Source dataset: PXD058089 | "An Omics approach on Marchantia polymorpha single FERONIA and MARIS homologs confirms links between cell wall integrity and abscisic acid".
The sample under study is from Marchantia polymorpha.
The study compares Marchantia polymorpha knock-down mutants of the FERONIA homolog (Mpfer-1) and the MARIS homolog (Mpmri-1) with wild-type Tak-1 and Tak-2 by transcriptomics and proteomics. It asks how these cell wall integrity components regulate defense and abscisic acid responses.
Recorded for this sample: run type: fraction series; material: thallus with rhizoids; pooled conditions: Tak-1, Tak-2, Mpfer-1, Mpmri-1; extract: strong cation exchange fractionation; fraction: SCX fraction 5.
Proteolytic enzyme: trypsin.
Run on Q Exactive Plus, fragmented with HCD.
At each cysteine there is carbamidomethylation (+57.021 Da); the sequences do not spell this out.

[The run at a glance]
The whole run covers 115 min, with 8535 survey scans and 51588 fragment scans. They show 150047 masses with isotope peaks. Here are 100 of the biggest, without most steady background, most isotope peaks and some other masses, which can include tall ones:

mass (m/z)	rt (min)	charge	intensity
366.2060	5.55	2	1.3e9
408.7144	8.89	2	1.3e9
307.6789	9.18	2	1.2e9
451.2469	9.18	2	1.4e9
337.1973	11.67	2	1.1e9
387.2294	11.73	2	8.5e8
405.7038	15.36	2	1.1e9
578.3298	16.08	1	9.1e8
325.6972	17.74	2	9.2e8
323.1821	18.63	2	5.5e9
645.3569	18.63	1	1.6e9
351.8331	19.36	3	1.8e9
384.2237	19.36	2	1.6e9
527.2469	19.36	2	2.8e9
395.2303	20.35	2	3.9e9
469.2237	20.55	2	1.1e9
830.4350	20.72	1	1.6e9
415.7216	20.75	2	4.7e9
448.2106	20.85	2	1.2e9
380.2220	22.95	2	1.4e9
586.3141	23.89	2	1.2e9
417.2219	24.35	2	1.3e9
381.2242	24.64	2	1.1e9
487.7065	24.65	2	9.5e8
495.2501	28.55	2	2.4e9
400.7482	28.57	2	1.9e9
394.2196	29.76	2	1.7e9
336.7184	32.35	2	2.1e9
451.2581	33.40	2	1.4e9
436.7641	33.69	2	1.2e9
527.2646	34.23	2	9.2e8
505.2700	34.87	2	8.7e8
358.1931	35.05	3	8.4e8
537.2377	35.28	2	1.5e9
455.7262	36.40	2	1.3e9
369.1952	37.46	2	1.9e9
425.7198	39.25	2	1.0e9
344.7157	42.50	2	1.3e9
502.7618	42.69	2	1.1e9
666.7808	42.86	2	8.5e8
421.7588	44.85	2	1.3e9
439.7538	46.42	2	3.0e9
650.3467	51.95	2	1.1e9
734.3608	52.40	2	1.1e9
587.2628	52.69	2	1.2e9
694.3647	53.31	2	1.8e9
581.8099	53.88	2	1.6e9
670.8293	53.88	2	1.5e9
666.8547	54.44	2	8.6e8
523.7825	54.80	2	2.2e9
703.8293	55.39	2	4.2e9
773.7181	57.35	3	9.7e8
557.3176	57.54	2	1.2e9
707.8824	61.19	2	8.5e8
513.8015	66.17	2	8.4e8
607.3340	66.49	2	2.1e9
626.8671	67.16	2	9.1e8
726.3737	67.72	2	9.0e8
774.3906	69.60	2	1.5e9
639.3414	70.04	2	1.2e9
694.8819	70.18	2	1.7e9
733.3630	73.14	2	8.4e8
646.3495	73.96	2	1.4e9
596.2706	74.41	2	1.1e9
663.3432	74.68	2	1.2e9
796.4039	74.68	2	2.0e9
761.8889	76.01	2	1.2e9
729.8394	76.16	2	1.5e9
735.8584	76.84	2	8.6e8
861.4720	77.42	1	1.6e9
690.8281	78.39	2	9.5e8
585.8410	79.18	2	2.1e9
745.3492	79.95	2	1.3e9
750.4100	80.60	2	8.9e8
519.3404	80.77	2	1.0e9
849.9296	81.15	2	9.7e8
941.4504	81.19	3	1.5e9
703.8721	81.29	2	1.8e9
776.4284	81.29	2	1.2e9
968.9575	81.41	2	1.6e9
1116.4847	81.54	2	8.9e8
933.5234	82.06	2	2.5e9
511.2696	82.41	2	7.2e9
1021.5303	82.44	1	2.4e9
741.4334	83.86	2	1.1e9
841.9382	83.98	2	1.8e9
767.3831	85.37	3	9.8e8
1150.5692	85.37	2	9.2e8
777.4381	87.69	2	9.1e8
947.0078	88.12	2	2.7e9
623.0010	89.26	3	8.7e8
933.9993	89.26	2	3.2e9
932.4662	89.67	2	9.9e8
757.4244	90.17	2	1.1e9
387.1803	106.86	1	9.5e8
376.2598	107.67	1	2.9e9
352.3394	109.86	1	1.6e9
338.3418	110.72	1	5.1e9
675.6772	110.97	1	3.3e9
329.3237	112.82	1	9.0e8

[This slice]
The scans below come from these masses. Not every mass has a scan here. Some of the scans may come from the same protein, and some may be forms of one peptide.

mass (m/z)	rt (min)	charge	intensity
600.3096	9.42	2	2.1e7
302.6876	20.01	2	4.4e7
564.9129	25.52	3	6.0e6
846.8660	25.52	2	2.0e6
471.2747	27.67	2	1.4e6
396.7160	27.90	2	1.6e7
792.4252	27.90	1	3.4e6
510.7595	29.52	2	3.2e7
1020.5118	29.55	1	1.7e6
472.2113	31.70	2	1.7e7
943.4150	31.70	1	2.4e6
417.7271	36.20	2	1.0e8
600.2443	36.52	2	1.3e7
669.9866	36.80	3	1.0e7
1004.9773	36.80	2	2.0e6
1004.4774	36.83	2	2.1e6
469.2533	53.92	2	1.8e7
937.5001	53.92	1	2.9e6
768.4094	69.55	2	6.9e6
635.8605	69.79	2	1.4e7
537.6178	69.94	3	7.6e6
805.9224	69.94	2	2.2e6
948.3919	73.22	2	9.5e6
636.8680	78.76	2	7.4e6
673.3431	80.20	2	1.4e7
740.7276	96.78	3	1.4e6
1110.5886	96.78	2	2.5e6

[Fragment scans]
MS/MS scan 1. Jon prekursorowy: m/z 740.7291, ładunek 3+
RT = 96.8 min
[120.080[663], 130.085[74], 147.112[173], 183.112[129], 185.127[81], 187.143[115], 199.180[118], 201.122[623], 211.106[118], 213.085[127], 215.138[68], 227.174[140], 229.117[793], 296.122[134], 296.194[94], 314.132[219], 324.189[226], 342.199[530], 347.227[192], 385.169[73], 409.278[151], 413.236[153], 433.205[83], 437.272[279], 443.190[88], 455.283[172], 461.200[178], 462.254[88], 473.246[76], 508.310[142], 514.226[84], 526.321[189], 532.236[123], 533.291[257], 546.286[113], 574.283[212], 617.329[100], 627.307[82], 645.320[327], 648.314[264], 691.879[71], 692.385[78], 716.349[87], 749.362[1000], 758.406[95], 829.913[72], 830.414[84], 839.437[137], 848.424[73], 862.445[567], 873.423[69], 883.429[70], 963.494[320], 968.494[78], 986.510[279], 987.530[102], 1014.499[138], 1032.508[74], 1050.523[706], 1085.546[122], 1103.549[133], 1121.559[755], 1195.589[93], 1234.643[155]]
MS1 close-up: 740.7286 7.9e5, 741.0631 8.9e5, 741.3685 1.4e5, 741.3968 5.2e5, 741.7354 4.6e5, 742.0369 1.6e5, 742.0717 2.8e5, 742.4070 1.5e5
Labelled peaks:
y1 +K	147.11
y3 +SL	347.23
y4 +D	462.25
y5 +A	533.29
y6 +D	648.31
y7 +T	749.36
y8 +I	862.45
y9 +T	963.49
y10 +S	1050.52
y11 +A	1121.56
y12 +I	1234.64
b2 +EV	229.12
b3 +I	342.20
b4 +I	455.28
b5 +A	526.32
b8 +PDT	839.44
b9 +F	986.51
y1-NH3	130.09
y9-H2O^2	473.25
y10-H2O	1032.51
y11-H2O	1103.55
b2-H2O	211.11
b3-H2O	324.19
b4-H2O	437.27
b5-H2O	508.31
b9-H2O	968.49
a2	201.12
internal IA	185.13
internal TI-CO	187.14
internal II-CO	199.18
internal PD	213.09
internal TI	215.14
internal II	227.17
internal PDT-H2O	296.12
internal PDT	314.13
internal APDT	385.17
internal PDTF	461.20
internal PDTFI	574.28
internal PDTFIA	645.32
immonium F	120.08
Candidates, best first:
1. EVIIAPDTFIASTITDADSLK - 99%

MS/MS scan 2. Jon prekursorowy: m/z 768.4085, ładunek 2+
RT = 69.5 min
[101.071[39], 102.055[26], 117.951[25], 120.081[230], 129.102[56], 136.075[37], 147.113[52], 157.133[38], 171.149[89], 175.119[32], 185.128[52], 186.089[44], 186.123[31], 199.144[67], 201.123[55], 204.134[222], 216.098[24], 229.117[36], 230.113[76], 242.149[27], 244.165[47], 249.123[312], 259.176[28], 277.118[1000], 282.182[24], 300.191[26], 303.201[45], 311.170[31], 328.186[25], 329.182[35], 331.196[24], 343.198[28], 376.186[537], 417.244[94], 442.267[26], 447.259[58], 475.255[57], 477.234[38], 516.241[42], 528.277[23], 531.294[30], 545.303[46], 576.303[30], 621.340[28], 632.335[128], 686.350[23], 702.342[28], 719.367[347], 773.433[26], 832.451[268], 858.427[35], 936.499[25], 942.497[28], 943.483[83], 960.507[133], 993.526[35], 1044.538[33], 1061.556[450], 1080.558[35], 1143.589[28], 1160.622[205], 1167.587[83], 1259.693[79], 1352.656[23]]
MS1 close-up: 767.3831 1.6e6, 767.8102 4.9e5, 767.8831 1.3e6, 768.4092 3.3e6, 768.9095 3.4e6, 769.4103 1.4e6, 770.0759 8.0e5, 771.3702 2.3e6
Labelled peaks:
y1 +K	147.11
y2 +G	204.13
y3 +V	303.20
y4 +N	417.24
y5 +Q	545.30
y6 +S	632.34
y7 +S	719.37
y8 +L	832.45
y9 +Q	960.51
y10 +T	1061.56
y11 +V	1160.62
y12 +V	1259.69
b2 +FE	277.12
b3 +V	376.19
b4 +V	475.26
b5 +T	576.30
y1-H2O	129.10
y2-H2O	186.12
y5-NH3	528.28
y7-NH3	702.34
y9-H2O	942.50
y9-NH3	943.48
y10-NH3	1044.54
y11-NH3	1143.59
y12-H2O^2	621.34
b6-H2O	686.35
a2	249.12
a4	447.26
internal VV-CO	171.15
internal VV	199.14
internal VT	201.12
internal SQ	216.10
internal EV	229.12
internal TQ	230.11
internal QL	242.15
internal VVT-H2O	282.18
internal VVT	300.19
internal VTQ-H2O	311.17
internal EVV	328.19
internal VTQ	329.18
internal TQL	343.20
internal VTQL	442.27
immonium Q	101.07
immonium E	102.06
immonium F	120.08
Candidates, best first:
1. FEVVTQLSSQNVGK - 99%

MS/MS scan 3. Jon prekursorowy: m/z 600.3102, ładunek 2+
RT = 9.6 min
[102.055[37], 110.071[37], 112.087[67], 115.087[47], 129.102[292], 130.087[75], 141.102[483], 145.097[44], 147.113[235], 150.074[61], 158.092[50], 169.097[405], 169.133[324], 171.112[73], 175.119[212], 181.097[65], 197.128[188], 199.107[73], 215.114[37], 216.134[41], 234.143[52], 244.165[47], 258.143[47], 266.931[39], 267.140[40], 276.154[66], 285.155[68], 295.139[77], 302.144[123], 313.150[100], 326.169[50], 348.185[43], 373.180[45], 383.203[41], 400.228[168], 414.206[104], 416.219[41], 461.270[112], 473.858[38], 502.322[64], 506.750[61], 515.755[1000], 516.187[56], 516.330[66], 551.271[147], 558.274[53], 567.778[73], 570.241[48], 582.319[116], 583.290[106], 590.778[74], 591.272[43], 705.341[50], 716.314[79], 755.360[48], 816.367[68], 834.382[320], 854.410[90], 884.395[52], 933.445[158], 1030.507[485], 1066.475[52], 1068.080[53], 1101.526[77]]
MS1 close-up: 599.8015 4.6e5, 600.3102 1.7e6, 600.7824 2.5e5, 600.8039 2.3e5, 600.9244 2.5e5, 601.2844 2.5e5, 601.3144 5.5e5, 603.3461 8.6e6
Labelled peaks: none
Candidates, best first: no confident match

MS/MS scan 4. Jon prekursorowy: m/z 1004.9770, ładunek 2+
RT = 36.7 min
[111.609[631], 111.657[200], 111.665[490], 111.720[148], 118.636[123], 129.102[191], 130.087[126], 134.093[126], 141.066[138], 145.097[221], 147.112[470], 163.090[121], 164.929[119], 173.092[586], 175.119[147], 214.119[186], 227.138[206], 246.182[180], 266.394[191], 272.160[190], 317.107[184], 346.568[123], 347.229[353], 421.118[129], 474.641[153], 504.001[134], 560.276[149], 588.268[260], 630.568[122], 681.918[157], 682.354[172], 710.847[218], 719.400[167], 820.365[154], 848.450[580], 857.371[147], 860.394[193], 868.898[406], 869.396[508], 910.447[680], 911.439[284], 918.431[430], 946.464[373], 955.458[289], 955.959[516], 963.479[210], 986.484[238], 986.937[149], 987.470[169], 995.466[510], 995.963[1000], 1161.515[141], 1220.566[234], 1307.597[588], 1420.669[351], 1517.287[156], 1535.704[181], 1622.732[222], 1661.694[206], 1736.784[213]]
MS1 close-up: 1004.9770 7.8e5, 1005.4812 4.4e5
Labelled peaks:
y1 +K	147.11
y2 +V	246.18
y3 +T	347.23
y6 +RSE	719.40
y7 +E	848.45
y8 +D	963.48
y10 +QE	1220.57
y11 +S	1307.60
y12 +L	1420.67
y12^2	710.85
y13 +D	1535.70
y14 +S	1622.73
y15 +N	1736.78
y15^2	868.90
y16^2 +V	918.43
b2 +TA	173.09
b3 +V	272.16
b6 +NSD	588.27
b15	1661.69
y1-H2O	129.10
y1-NH3	130.09
y8-NH3	946.46
y15-NH3^2	860.39
a2	145.10
parent-H2O^2	995.47
parent-NH3^2	995.96
internal VN	214.12
internal NSD	317.11
y15^2+i	869.40
Candidates, best first:
1. TAVNSDLSQEDERSETVK isolated at M+1 - 99%

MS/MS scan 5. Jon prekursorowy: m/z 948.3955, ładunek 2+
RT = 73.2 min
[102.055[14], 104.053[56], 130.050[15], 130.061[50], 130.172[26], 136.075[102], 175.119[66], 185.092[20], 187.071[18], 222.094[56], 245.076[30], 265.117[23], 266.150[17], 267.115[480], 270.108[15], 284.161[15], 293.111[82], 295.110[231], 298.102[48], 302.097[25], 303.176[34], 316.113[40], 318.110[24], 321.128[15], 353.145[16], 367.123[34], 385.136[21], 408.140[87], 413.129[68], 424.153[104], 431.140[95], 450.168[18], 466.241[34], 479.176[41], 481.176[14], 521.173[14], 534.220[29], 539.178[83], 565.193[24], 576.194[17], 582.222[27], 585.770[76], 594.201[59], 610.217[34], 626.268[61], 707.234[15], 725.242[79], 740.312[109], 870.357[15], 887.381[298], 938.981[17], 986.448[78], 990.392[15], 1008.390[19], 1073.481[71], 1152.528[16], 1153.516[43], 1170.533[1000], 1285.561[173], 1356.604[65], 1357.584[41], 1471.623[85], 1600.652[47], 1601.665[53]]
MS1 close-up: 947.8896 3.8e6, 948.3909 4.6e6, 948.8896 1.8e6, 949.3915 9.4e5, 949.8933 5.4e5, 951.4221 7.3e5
Labelled peaks:
y1 +R	175.12
y2 +Q	303.18
y3 +Y	466.24
y4 +C	626.27
y5 +N	740.31
y6 +F	887.38
y7 +V	986.45
y8 +S	1073.48
y9 +P	1170.53
y9^2	585.77
y10 +D	1285.56
y11 +A	1356.60
y12 +D	1471.62
y13 +E	1600.65
b2 +MY	295.11
b3 +E	424.15
b4 +D	539.18
b5 +A	610.22
b6 +D	725.24
b9 +PSV	1008.39
y6-NH3	870.36
y9-H2O	1152.53
y9-NH3	1153.52
b4-H2O	521.17
b6-H2O	707.23
b9-H2O	990.39
a2	267.12
a5	582.22
internal PS	185.09
internal DA	187.07
internal ED	245.08
internal YE-CO	265.12
internal PSV-H2O	266.15
internal PSV	284.16
internal YE	293.11
internal EDA-H2O	298.10
internal DAD	302.10
internal EDA	316.11
internal YED	408.14
internal EDAD	431.14
internal YEDA	479.18
immonium E	102.06
immonium M	104.05
immonium Y	136.08
y13+i	1601.67
Candidates, best first:
1. MYEDADPSVFNCYQR isolated at M+1 - 99%

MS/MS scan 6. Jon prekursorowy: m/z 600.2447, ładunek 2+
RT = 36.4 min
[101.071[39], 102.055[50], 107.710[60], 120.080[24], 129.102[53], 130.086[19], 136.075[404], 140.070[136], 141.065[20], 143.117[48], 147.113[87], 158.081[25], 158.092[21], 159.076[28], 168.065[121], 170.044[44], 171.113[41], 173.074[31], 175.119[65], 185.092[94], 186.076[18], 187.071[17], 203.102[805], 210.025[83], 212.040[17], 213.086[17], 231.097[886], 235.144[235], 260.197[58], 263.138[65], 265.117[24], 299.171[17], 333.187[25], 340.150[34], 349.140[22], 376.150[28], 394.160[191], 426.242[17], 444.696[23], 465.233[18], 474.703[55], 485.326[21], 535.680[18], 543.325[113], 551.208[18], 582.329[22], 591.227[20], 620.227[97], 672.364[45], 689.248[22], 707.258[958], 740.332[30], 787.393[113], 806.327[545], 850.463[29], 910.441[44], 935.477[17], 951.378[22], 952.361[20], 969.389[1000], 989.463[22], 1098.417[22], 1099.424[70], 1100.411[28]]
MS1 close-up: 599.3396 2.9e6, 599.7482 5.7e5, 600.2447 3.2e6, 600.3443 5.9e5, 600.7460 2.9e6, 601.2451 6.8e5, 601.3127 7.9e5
Labelled peaks: none
Candidates, best first: unknown

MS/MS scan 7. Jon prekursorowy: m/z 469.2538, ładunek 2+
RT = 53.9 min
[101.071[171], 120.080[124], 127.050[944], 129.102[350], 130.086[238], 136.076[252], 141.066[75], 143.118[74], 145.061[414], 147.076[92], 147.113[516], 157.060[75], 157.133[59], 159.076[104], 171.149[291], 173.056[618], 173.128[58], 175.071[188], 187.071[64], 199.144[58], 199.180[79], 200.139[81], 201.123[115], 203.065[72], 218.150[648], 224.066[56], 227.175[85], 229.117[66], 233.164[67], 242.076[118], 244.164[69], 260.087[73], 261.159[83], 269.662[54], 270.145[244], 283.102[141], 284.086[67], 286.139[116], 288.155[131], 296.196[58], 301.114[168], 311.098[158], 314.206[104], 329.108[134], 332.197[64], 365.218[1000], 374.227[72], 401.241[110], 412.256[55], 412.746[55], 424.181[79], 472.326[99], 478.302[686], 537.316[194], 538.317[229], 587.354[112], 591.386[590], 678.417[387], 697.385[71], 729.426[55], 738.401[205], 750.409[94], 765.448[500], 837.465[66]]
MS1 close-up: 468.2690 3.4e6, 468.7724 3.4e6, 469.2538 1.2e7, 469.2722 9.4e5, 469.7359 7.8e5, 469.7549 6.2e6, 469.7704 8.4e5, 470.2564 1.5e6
Labelled peaks:
y1 +K	147.11
y2 +A	218.15
y3 +F	365.22
y4 +I	478.30
y5 +L	591.39
y5^2	296.20
y6 +S	678.42
y7 +S	765.45
b2 +GD	173.06
b3 +S	260.09
y1-H2O	129.10
y1-NH3	130.09
y2-H2O	200.14
y2-NH3	201.12
y7-H2O^2	374.23
b3-H2O	242.08
b4-H2O	329.11
a2	145.06
internal SS-CO	147.08
internal SS-H2O	157.06
internal SS	175.07
internal LI-CO	199.18
internal DS	203.07
internal LI	227.18
internal IF-CO	233.16
internal IF	261.16
internal SSL-H2O	270.15
internal SSL	288.16
internal SLI	314.21
internal IFA	332.20
internal SSLI	401.24
immonium F	120.08
Candidates, best first:
1. GDSSLIFAK - 99%

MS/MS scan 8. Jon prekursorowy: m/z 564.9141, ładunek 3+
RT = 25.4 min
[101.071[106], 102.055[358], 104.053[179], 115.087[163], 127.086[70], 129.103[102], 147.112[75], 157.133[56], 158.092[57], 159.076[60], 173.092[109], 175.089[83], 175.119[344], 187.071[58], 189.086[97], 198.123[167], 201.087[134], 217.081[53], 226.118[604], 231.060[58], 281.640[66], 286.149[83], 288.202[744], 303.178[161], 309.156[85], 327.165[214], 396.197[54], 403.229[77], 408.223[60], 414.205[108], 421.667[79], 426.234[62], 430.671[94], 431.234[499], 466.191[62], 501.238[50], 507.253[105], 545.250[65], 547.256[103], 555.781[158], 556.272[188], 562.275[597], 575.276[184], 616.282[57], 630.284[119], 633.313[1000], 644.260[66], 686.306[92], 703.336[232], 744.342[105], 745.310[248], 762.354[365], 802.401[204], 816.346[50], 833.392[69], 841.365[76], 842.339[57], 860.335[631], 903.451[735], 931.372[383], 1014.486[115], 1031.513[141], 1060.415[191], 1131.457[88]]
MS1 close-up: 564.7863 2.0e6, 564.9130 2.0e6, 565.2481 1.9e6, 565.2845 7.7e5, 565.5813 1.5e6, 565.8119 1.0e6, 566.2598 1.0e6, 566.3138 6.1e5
Labelled peaks:
y1 +R	175.12
y2 +Q	303.18
y3 +Q	431.23
y4 +M	562.28
y4^2	281.64
y5 +A	633.31
y6 +E	762.35
y7 +A	833.39
b2 +DT	217.08
b4 +RQ	501.24
b5 +E	630.28
b6 +D	745.31
b7 +D	860.34
b7^2	430.67
b8 +A	931.37
b8^2	466.19
b9 +E	1060.42
b10 +A	1131.46
y1-NH3	158.09
y2-NH3	286.15
y3-NH3	414.21
y4-NH3	545.25
y5-NH3	616.28
y6-H2O	744.34
b7-H2O^2	421.67
a2	189.09
internal DA-CO	159.08
internal AE-CO	173.09
internal DA	187.07
internal AE	201.09
internal DD	231.06
immonium Q	101.07
immonium E	102.06
immonium M	104.05
Candidates, best first:
1. DTRQEDDAEAMQQR - 99%

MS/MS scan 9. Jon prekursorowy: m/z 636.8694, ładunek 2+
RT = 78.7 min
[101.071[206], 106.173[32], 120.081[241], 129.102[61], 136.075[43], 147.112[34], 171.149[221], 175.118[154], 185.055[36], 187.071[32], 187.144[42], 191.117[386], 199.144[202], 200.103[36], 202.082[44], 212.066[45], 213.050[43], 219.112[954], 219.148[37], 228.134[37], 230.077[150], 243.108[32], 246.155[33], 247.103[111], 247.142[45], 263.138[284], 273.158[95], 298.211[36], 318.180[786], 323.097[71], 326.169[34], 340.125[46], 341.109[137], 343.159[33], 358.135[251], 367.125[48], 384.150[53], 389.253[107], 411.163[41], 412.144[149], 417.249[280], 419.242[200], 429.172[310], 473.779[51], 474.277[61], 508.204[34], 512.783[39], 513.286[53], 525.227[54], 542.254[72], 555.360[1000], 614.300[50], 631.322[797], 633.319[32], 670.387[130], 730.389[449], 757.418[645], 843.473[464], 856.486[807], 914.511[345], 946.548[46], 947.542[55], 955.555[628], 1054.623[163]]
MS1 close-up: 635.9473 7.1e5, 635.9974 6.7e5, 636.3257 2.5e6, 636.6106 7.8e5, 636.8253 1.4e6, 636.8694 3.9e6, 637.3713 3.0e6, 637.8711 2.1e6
Labelled peaks:
y1 +R	175.12
y2 +A	246.16
y5 +PIV	555.36
y6 +D	670.39
y7 +S	757.42
y8 +V	856.49
y9 +V	955.56
y10 +V	1054.62
b2 +AF	219.11
b3 +V	318.18
b4 +V	417.25
a2	191.12
a4	389.25
internal VV-CO	171.15
internal VV	199.14
internal FV-CO	219.15
internal FV	247.14
internal VVV	298.21
internal DPI	326.17
immonium F	120.08
Candidates, best first:
1. AFVVVSDPIVAR - 99%
Likely co-fragmented peptide: DNQALVPDLMR (2+, m/z 636.33): b2 230.08, b3 358.14, y3 419.24, b4 429.17, b5 542.25, y5 631.32, y6 730.39, y7 843.47, y8 914.51

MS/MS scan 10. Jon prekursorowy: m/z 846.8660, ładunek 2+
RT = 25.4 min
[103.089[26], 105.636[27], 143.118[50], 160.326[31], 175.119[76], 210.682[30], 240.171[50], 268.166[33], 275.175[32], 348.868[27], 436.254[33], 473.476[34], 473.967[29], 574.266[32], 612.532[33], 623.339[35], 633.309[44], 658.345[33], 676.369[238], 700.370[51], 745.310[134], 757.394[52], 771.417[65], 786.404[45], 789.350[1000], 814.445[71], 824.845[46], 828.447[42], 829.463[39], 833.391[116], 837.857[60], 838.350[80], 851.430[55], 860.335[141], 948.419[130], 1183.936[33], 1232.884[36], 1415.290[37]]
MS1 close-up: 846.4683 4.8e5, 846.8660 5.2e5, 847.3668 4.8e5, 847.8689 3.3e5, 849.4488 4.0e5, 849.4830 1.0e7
The same neutral mass as scan 8, at another charge and at about the same time. The peaks in common include that scan's b6, b7, y1, y5 and y7.
Labelled peaks:
y1 +R	175.12
y5	633.31
y7 +AE	833.39
y8 +D	948.42
y13^2	789.35
b6	745.31
b7 +D	860.34
parent-H2O^2	837.86
parent-NH3^2	838.35
Candidates, best first:
1. DTRQEDDAEAMQQR - 90%

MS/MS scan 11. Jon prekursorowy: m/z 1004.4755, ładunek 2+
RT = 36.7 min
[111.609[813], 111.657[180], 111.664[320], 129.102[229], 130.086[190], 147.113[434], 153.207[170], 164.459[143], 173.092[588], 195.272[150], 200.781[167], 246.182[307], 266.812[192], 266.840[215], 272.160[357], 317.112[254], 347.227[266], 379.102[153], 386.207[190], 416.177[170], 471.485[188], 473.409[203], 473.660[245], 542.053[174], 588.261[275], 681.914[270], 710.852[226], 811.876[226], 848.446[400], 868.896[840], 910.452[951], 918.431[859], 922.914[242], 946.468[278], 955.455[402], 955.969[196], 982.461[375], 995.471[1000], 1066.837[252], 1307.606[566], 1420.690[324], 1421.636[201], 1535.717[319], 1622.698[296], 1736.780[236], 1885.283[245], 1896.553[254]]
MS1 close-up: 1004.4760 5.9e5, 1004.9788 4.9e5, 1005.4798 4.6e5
Labelled peaks:
y1 +K	147.11
y2 +V	246.18
y3 +T	347.23
y7	848.45
y11	1307.61
y12 +L	1420.69
y12^2	710.85
y13 +D	1535.72
y14^2 +S	811.88
y15 +N	1736.78
y15^2	868.90
y16^2 +V	918.43
b2 +TA	173.09
b3 +V	272.16
b4 +N	386.21
b6 +SD	588.26
y1-H2O	129.10
y1-NH3	130.09
b17-NH3^2	922.91
parent-H2O^2	995.47
internal VNSD	416.18
Candidates, best first:
1. TAVNSDLSQEDERSETVK - 99%

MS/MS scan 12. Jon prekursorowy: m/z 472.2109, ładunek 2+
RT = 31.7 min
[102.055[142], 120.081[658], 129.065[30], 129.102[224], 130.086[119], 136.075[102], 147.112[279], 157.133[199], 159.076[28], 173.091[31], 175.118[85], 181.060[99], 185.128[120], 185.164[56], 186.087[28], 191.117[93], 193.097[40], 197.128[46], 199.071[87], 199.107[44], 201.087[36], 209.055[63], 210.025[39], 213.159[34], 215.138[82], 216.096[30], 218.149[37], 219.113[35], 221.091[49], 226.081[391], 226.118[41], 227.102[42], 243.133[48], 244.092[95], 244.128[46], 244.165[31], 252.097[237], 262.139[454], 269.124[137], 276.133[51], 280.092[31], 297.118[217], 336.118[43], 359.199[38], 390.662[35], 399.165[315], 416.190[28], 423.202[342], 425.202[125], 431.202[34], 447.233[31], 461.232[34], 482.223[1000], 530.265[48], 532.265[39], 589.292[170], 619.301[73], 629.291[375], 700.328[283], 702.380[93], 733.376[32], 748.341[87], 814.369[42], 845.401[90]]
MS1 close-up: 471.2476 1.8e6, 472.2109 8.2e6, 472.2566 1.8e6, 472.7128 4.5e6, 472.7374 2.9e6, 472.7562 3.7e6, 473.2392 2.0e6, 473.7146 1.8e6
Labelled peaks:
y1 +K	147.11
y2 +D	262.14
y3 +Y	425.20
y4 +G	482.22
y5 +F	629.29
y6 +A	700.33
y7 +N	814.37
b2 +EN	244.09
y1-H2O	129.10
y1-NH3	130.09
y2-H2O	244.13
b2-H2O	226.08
b3-H2O	297.12
a1	102.06
a2	216.10
internal NA	186.09
internal AF-CO	191.12
internal GY-CO	193.10
internal AF	219.11
internal GY	221.09
internal AFG	276.13
internal GYD	336.12
immonium F	120.08
immonium Y	136.08
Candidates, best first:
1. ENAFGYDK - 99%

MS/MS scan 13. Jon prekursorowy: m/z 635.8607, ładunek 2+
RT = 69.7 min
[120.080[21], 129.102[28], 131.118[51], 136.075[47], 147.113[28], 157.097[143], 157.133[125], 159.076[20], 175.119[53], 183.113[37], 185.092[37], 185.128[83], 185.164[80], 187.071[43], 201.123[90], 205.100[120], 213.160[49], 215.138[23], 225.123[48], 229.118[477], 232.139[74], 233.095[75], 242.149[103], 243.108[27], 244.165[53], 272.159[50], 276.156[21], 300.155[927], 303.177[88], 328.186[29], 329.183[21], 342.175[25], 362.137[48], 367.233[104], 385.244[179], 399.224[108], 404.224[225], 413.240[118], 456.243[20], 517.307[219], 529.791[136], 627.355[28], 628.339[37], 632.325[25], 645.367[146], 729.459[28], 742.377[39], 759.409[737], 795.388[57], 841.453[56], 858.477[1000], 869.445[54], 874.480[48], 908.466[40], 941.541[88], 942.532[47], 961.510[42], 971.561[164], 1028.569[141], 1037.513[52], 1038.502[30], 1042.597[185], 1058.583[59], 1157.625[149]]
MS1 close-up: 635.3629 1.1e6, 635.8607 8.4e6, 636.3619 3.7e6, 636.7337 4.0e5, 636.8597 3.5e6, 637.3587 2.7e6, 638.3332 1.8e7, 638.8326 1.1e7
Labelled peaks:
y1 +R	175.12
y2 +G	232.14
y3 +A	303.18
y4 +T	404.22
y5 +I	517.31
y6 +Q	645.37
y7 +N	759.41
y8 +V	858.48
y9 +I	971.56
y10 +A	1042.60
y11 +D	1157.63
b2 +ID	229.12
b3 +A	300.16
b4 +I	413.24
y6-NH3	628.34
y7-NH3	742.38
y8-NH3	841.45
a2	201.12
a3	272.16
a4	385.24
internal AI-CO	157.13
internal DA-CO	159.08
internal AI	185.13
internal IV-CO	185.16
internal DA	187.07
internal IV	213.16
internal IT	215.14
internal QI	242.15
internal NQ	243.11
internal VNQ	342.18
internal DAIV	399.22
Candidates, best first:
1. IDAIVNQITAGR - 99%

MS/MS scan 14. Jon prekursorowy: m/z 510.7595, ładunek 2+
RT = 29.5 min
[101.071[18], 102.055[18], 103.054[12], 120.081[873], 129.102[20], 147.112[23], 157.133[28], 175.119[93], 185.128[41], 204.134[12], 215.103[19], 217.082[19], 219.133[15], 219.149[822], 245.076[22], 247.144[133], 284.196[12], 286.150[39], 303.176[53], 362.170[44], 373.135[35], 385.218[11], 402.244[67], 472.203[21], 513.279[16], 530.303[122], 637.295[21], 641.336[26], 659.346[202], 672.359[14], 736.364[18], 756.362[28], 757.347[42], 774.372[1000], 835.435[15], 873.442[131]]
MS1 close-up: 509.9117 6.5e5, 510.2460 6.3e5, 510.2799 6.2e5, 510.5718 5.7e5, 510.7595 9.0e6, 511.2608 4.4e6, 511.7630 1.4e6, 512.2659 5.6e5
Labelled peaks:
y1 +R	175.12
y2 +Q	303.18
y3 +V	402.24
y4 +Q	530.30
y5 +E	659.35
y6 +D	774.37
y7 +V	873.44
b2 +FV	247.14
b3 +D	362.17
y2-NH3	286.15
y3-NH3	385.22
y4-NH3	513.28
y5-H2O	641.34
y6-H2O	756.36
y6-NH3	757.35
a2	219.15
internal VD	215.10
internal DE-CO	217.08
internal DE	245.08
internal DEQ	373.14
internal VDEQ	472.20
immonium Q	101.07
immonium E	102.06
immonium F	120.08
Candidates, best first:
1. FVDEQVQR - 99%

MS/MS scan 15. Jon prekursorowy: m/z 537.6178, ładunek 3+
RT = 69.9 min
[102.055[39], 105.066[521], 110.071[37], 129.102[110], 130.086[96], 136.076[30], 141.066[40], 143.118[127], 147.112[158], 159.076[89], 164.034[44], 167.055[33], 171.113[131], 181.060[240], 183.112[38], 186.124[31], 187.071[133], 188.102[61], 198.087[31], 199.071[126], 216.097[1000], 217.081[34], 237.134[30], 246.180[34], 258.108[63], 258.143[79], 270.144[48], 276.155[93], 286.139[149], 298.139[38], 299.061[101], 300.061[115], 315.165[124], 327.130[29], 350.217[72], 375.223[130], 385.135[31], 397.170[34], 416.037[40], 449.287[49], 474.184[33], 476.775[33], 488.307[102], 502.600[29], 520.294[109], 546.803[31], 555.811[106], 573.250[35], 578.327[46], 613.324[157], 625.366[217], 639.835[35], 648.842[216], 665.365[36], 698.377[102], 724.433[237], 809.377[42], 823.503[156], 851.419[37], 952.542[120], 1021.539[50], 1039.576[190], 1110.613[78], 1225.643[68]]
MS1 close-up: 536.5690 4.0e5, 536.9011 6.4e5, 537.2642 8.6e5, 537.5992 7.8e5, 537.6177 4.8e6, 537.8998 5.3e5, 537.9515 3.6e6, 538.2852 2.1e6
Labelled peaks:
y1 +K	147.11
y2 +E	276.16
y3 +V	375.22
y4 +I	488.31
y5 +H	625.37
y6 +V	724.43
y7 +V	823.50
y8 +E	952.54
y8^2	476.78
y9 +S	1039.58
y9^2	520.29
y10 +A	1110.61
y10^2	555.81
y11 +D	1225.64
y11^2	613.32
y12^2 +A	648.84
y13^2 +V	698.38
b2 +SQ	216.10
b3 +V	315.17
y1-H2O	129.10
y1-NH3	130.09
y2-H2O	258.14
y10-H2O^2	546.80
y12-H2O^2	639.84
b2-H2O	198.09
b2-NH3	199.07
b3-NH3	298.14
a2	188.10
internal AS-H2O	141.07
internal VA-CO	143.12
internal AS	159.08
internal VA	171.11
internal AD	187.07
internal SE	217.08
internal VH	237.13
internal ADA	258.11
internal VAD	286.14
internal VHI	350.22
internal VVHI	449.29
immonium E	102.06
immonium H	110.07
Candidates, best first:
1. SQVADASEVVHIVEK - 99%

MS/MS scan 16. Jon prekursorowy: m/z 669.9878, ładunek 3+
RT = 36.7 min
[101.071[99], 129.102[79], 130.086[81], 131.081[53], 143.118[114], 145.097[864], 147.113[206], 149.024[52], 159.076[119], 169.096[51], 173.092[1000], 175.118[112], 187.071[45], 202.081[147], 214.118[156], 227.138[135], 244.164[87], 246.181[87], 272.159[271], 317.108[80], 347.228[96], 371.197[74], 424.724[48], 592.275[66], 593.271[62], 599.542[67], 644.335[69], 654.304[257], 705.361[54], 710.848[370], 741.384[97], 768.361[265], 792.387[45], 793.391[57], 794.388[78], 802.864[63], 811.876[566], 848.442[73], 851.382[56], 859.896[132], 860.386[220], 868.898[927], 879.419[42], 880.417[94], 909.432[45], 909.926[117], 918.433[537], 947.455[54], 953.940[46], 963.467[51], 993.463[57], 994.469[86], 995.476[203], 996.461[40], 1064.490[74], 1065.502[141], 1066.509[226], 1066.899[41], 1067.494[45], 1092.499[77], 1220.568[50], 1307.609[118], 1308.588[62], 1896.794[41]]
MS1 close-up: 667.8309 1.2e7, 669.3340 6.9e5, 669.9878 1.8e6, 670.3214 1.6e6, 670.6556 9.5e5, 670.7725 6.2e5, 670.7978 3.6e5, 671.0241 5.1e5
The same neutral mass as scan 11, in a different charge state and at about the same time. Shared peaks include scan 11's y2, y3, y7, y11, y12^2, y14^2, y15^2 and y16^2.
Labelled peaks:
y1 +K	147.11
y2 +V	246.18
y3 +T	347.23
y7	848.44
y7^2	424.72
y8 +D	963.47
y9 +E	1092.50
y10 +Q	1220.57
y11 +S	1307.61
y11^2	654.30
y12^2 +L	710.85
y13^2 +D	768.36
y14^2 +S	811.88
y15^2 +N	868.90
y16^2 +V	918.43
y17^2 +A	953.94
b2 +TA	173.09
b3 +V	272.16
y1-H2O	129.10
y1-NH3	130.09
y14-H2O^2	802.86
y15-H2O^2	859.90
y15-NH3^2	860.39
y16-H2O^2	909.43
y16-NH3^2	909.93
a2	145.10
a3	244.16
internal NS	202.08
internal VN	214.12
internal NSD	317.11
immonium Q	101.07
Candidates, best first:
1. TAVNSDLSQEDERSETVK - 99%

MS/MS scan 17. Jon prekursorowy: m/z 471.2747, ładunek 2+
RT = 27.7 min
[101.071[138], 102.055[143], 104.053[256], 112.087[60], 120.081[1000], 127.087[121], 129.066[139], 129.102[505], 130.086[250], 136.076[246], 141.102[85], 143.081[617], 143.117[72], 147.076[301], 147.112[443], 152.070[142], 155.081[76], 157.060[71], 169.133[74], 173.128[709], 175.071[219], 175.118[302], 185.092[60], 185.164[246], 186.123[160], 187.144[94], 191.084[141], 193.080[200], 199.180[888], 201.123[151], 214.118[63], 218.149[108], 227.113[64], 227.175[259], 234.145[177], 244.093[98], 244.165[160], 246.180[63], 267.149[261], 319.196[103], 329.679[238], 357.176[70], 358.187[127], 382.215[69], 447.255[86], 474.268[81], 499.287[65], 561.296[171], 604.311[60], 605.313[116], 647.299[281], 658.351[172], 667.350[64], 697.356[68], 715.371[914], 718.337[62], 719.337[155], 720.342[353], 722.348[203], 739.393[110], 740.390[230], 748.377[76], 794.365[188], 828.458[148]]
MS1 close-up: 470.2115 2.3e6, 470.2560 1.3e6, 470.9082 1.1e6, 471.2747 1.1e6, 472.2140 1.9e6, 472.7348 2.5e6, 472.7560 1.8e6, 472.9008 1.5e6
Labelled peaks:
y1 +K	147.11
y2 +A	218.15
y3 +T	319.20
y5 +GA	447.26
y6 +N	561.30
y7 +P	658.35
y7^2	329.68
y8 +G	715.37
y8^2	358.19
y9 +L	828.46
b2 +LL	227.18
y1-H2O	129.10
y1-NH3	130.09
y2-NH3	201.12
y8-H2O	697.36
a2	199.18
Candidates, best first:
1. LLGPNGATAK - 99%

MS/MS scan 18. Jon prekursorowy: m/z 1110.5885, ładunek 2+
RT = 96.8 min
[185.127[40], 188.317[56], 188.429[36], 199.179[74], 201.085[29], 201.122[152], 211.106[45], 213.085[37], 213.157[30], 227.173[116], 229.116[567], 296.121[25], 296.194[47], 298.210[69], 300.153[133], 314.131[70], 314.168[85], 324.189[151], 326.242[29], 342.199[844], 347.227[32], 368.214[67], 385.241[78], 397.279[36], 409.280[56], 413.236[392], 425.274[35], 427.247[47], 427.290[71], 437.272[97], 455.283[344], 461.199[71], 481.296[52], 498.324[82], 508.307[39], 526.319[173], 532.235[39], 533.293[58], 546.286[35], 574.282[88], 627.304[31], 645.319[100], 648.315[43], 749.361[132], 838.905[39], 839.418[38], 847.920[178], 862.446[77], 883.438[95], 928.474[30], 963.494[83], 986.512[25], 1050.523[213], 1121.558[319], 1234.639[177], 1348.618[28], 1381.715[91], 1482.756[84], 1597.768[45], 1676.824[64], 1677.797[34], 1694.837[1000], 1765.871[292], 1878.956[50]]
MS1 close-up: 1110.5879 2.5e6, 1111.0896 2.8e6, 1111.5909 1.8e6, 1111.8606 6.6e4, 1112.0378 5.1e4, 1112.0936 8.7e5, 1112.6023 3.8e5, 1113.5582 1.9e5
The same neutral mass as scan 1, at another charge and at about the same time. Recurring here: scan 1's y5, y6, y7, y8, y9, y10, y11 and y12.
Labelled peaks:
y3 +SLK	347.23
y5 +AD	533.29
y6 +D	648.32
y7 +T	749.36
y8 +I	862.45
y9 +T	963.49
y10 +S	1050.52
y11 +A	1121.56
y12 +I	1234.64
y13 +F	1381.72
y14 +T	1482.76
y15 +D	1597.77
y16 +P	1694.84
y16^2	847.92
y17 +A	1765.87
y17^2	883.44
y18 +I	1878.96
b2 +EV	229.12
b3 +I	342.20
b4 +I	455.28
b5 +A	526.32
b9	986.51
y16-H2O	1676.82
y16-NH3	1677.80
b2-H2O	211.11
b3-H2O	324.19
b4-H2O	437.27
b5-H2O	508.31
a2	201.12
a4	427.29
a5	498.32
internal IA	185.13
internal II-CO	199.18
internal PD	213.09
internal VI	213.16
internal II	227.17
internal PDT-H2O	296.12
internal IIA	298.21
internal PDT	314.13
internal VII	326.24
internal VIIA	397.28
internal PDTF	461.20
internal PDTFI	574.28
internal PDTFIA	645.32
Candidates, best first:
1. EVIIAPDTFIASTITDADSLK - 99%

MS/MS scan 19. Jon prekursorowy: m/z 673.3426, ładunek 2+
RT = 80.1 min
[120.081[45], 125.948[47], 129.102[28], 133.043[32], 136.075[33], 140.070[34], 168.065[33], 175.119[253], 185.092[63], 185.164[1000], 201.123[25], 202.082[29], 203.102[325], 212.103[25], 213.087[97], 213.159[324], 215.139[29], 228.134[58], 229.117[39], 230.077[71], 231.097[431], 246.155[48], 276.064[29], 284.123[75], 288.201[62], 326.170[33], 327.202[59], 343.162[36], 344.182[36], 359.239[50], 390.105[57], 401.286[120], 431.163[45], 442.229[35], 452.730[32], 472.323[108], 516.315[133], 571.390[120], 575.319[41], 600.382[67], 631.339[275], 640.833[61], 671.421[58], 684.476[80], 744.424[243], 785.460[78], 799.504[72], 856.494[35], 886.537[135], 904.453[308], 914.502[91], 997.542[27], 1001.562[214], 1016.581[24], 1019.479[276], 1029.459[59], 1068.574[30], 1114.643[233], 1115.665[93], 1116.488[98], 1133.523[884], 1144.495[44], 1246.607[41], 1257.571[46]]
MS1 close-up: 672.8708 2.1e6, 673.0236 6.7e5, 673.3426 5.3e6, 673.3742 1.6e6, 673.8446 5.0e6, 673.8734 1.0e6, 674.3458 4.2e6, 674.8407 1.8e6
Labelled peaks:
y1 +R	175.12
y2 +I	288.20
y3 +L	401.29
y4 +D	516.32
y5 +D	631.34
y6 +L	744.42
y7 +C	904.45
y7^2	452.73
y8 +D	1019.48
y9 +N	1133.52
y10 +I	1246.61
b2 +VI	213.16
b3 +N	327.20
b4 +D	442.23
y9-NH3	1116.49
a2	185.16
internal LD-CO	201.12
internal ND-CO	202.08
internal IN	228.13
internal LD	229.12
internal ND	230.08
internal DC	276.06
internal IND	343.16
internal NDC	390.11
immonium C(cam)	133.04
Candidates, best first:
1. VINDCLDDLIR - 99%
Likely co-fragmented peptide: TELDSDIVIIAR (2+, m/z 672.87): b2 231.10, y2 246.16, b3 344.18, y3 359.24, y4 472.32, y5 571.39, y6 684.48, y7 799.50, y8 886.54, y9 1001.56, y10 1114.64

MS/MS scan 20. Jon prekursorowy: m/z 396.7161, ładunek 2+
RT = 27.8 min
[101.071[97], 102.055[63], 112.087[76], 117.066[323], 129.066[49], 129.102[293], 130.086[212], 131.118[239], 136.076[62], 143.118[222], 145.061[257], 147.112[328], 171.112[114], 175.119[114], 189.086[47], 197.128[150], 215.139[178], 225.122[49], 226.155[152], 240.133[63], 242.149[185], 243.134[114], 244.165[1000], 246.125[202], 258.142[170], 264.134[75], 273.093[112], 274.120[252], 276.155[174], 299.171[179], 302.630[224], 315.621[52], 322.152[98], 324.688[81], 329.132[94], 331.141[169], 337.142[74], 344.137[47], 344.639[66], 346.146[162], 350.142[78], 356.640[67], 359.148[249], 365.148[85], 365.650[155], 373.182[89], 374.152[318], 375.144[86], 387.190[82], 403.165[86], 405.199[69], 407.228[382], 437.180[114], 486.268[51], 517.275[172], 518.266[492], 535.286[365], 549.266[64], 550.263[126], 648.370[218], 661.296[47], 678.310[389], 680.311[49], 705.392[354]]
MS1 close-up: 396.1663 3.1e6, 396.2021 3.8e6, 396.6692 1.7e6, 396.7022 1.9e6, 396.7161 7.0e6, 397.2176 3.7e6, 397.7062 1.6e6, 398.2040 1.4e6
Labelled peaks:
y1 +K	147.11
y2 +P	244.17
y3 +Y	407.23
y4 +Q	535.29
y5 +I	648.37
y5^2	324.69
y6 +G	705.39
b2 +SG	145.06
b3 +I	258.14
b5 +QY	549.27
y1-H2O	129.10
y1-NH3	130.09
y2-H2O	226.16
y4-H2O	517.28
b3-H2O	240.13
a2	117.07
internal GI-CO	143.12
internal GI	171.11
internal IQ	242.15
internal GIQ	299.17
immonium Q	101.07
immonium Y	136.08
Candidates, best first:
1. SGIQYPK - 99%

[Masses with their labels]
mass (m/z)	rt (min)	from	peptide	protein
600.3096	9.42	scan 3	not assigned	-
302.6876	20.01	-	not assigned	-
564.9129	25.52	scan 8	DTRQEDDAEAMQQR	Cytochrome P450 (A0A176WS65)
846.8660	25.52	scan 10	DTRQEDDAEAMQQR	Cytochrome P450 (A0A176WS65)
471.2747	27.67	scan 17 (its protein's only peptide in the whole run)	LLGPNGATAK	KRR-R motif-containing protein 1 (A0A176WM02) (rests on one peptide)
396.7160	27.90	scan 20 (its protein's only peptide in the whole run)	SGIQYPK	Glutathione S-transferase 3, mitochondrial (A0A176WAM9) (rests on one peptide)
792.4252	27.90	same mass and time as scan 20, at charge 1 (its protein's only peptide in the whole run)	SGIQYPK	Glutathione S-transferase 3, mitochondrial (A0A176WAM9) (rests on one peptide)
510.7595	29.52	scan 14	FVDEQVQR	protein disulfide-isomerase (A0AAF6BLQ0)
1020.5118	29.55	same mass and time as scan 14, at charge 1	FVDEQVQR	protein disulfide-isomerase (A0AAF6BLQ0)
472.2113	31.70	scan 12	ENAFGYDK	Cytochrome P450 (A0A176WS65)
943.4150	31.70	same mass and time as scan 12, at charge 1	ENAFGYDK	Cytochrome P450 (A0A176WS65)
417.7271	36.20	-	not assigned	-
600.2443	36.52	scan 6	not assigned	-
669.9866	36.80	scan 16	TAVNSDLSQEDERSETVK	protein disulfide-isomerase (A0AAF6BLQ0)
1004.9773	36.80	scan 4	TAVNSDLSQEDERSETVK isolated at M+1	protein disulfide-isomerase (A0AAF6BLQ0)
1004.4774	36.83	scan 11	TAVNSDLSQEDERSETVK	protein disulfide-isomerase (A0AAF6BLQ0)
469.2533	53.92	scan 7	GDSSLIFAK	protein disulfide-isomerase (A0AAF6BLQ0)
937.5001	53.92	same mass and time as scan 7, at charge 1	GDSSLIFAK	protein disulfide-isomerase (A0AAF6BLQ0)
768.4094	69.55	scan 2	FEVVTQLSSQNVGK	protein disulfide-isomerase (A0AAF6BLQ0)
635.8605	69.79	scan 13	IDAIVNQITAGR	protein disulfide-isomerase (A0AAF6BLQ0)
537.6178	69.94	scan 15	SQVADASEVVHIVEK	protein disulfide-isomerase (A0AAF6BLQ0)
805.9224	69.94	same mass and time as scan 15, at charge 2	SQVADASEVVHIVEK	protein disulfide-isomerase (A0AAF6BLQ0)
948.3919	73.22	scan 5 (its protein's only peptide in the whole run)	MYEDADPSVFNCYQR isolated at M+1	Glutathione S-transferase 3, mitochondrial (A0A176WAM9) (rests on one peptide)
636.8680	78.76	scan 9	AFVVVSDPIVAR	Cytochrome P450 (A0A176WS65)
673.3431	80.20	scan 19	VINDCLDDLIR	Cytochrome P450 (A0A176WS65)
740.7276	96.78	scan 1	EVIIAPDTFIASTITDADSLK	protein disulfide-isomerase (A0AAF6BLQ0)
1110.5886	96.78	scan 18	EVIIAPDTFIASTITDADSLK	protein disulfide-isomerase (A0AAF6BLQ0)

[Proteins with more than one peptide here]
- Scans 1, 2, 4, 7, 11, 13, 14, 15, 16 and 18: 7 peptides of protein disulfide-isomerase (Mp_5g24090, A0AAF6BLQ0). These scans cover residues 123-134, 275-288, 452-460, 506-513, 515-553 and 591-605 of its 626 residues.
- Scans 5 and 20: 2 peptides of Glutathione S-transferase 3, mitochondrial (AXG93_4295s1840, A0A176WAM9). These scans cover residues 89-110 of its 194 residues.
- Scans 8, 9, 10, 12 and 19: 4 peptides of Cytochrome P450 (AXG93_3053s1070, A0A176WS65). These scans cover residues 127-138, 143-150, 299-309 and 313-326 of its 597 residues.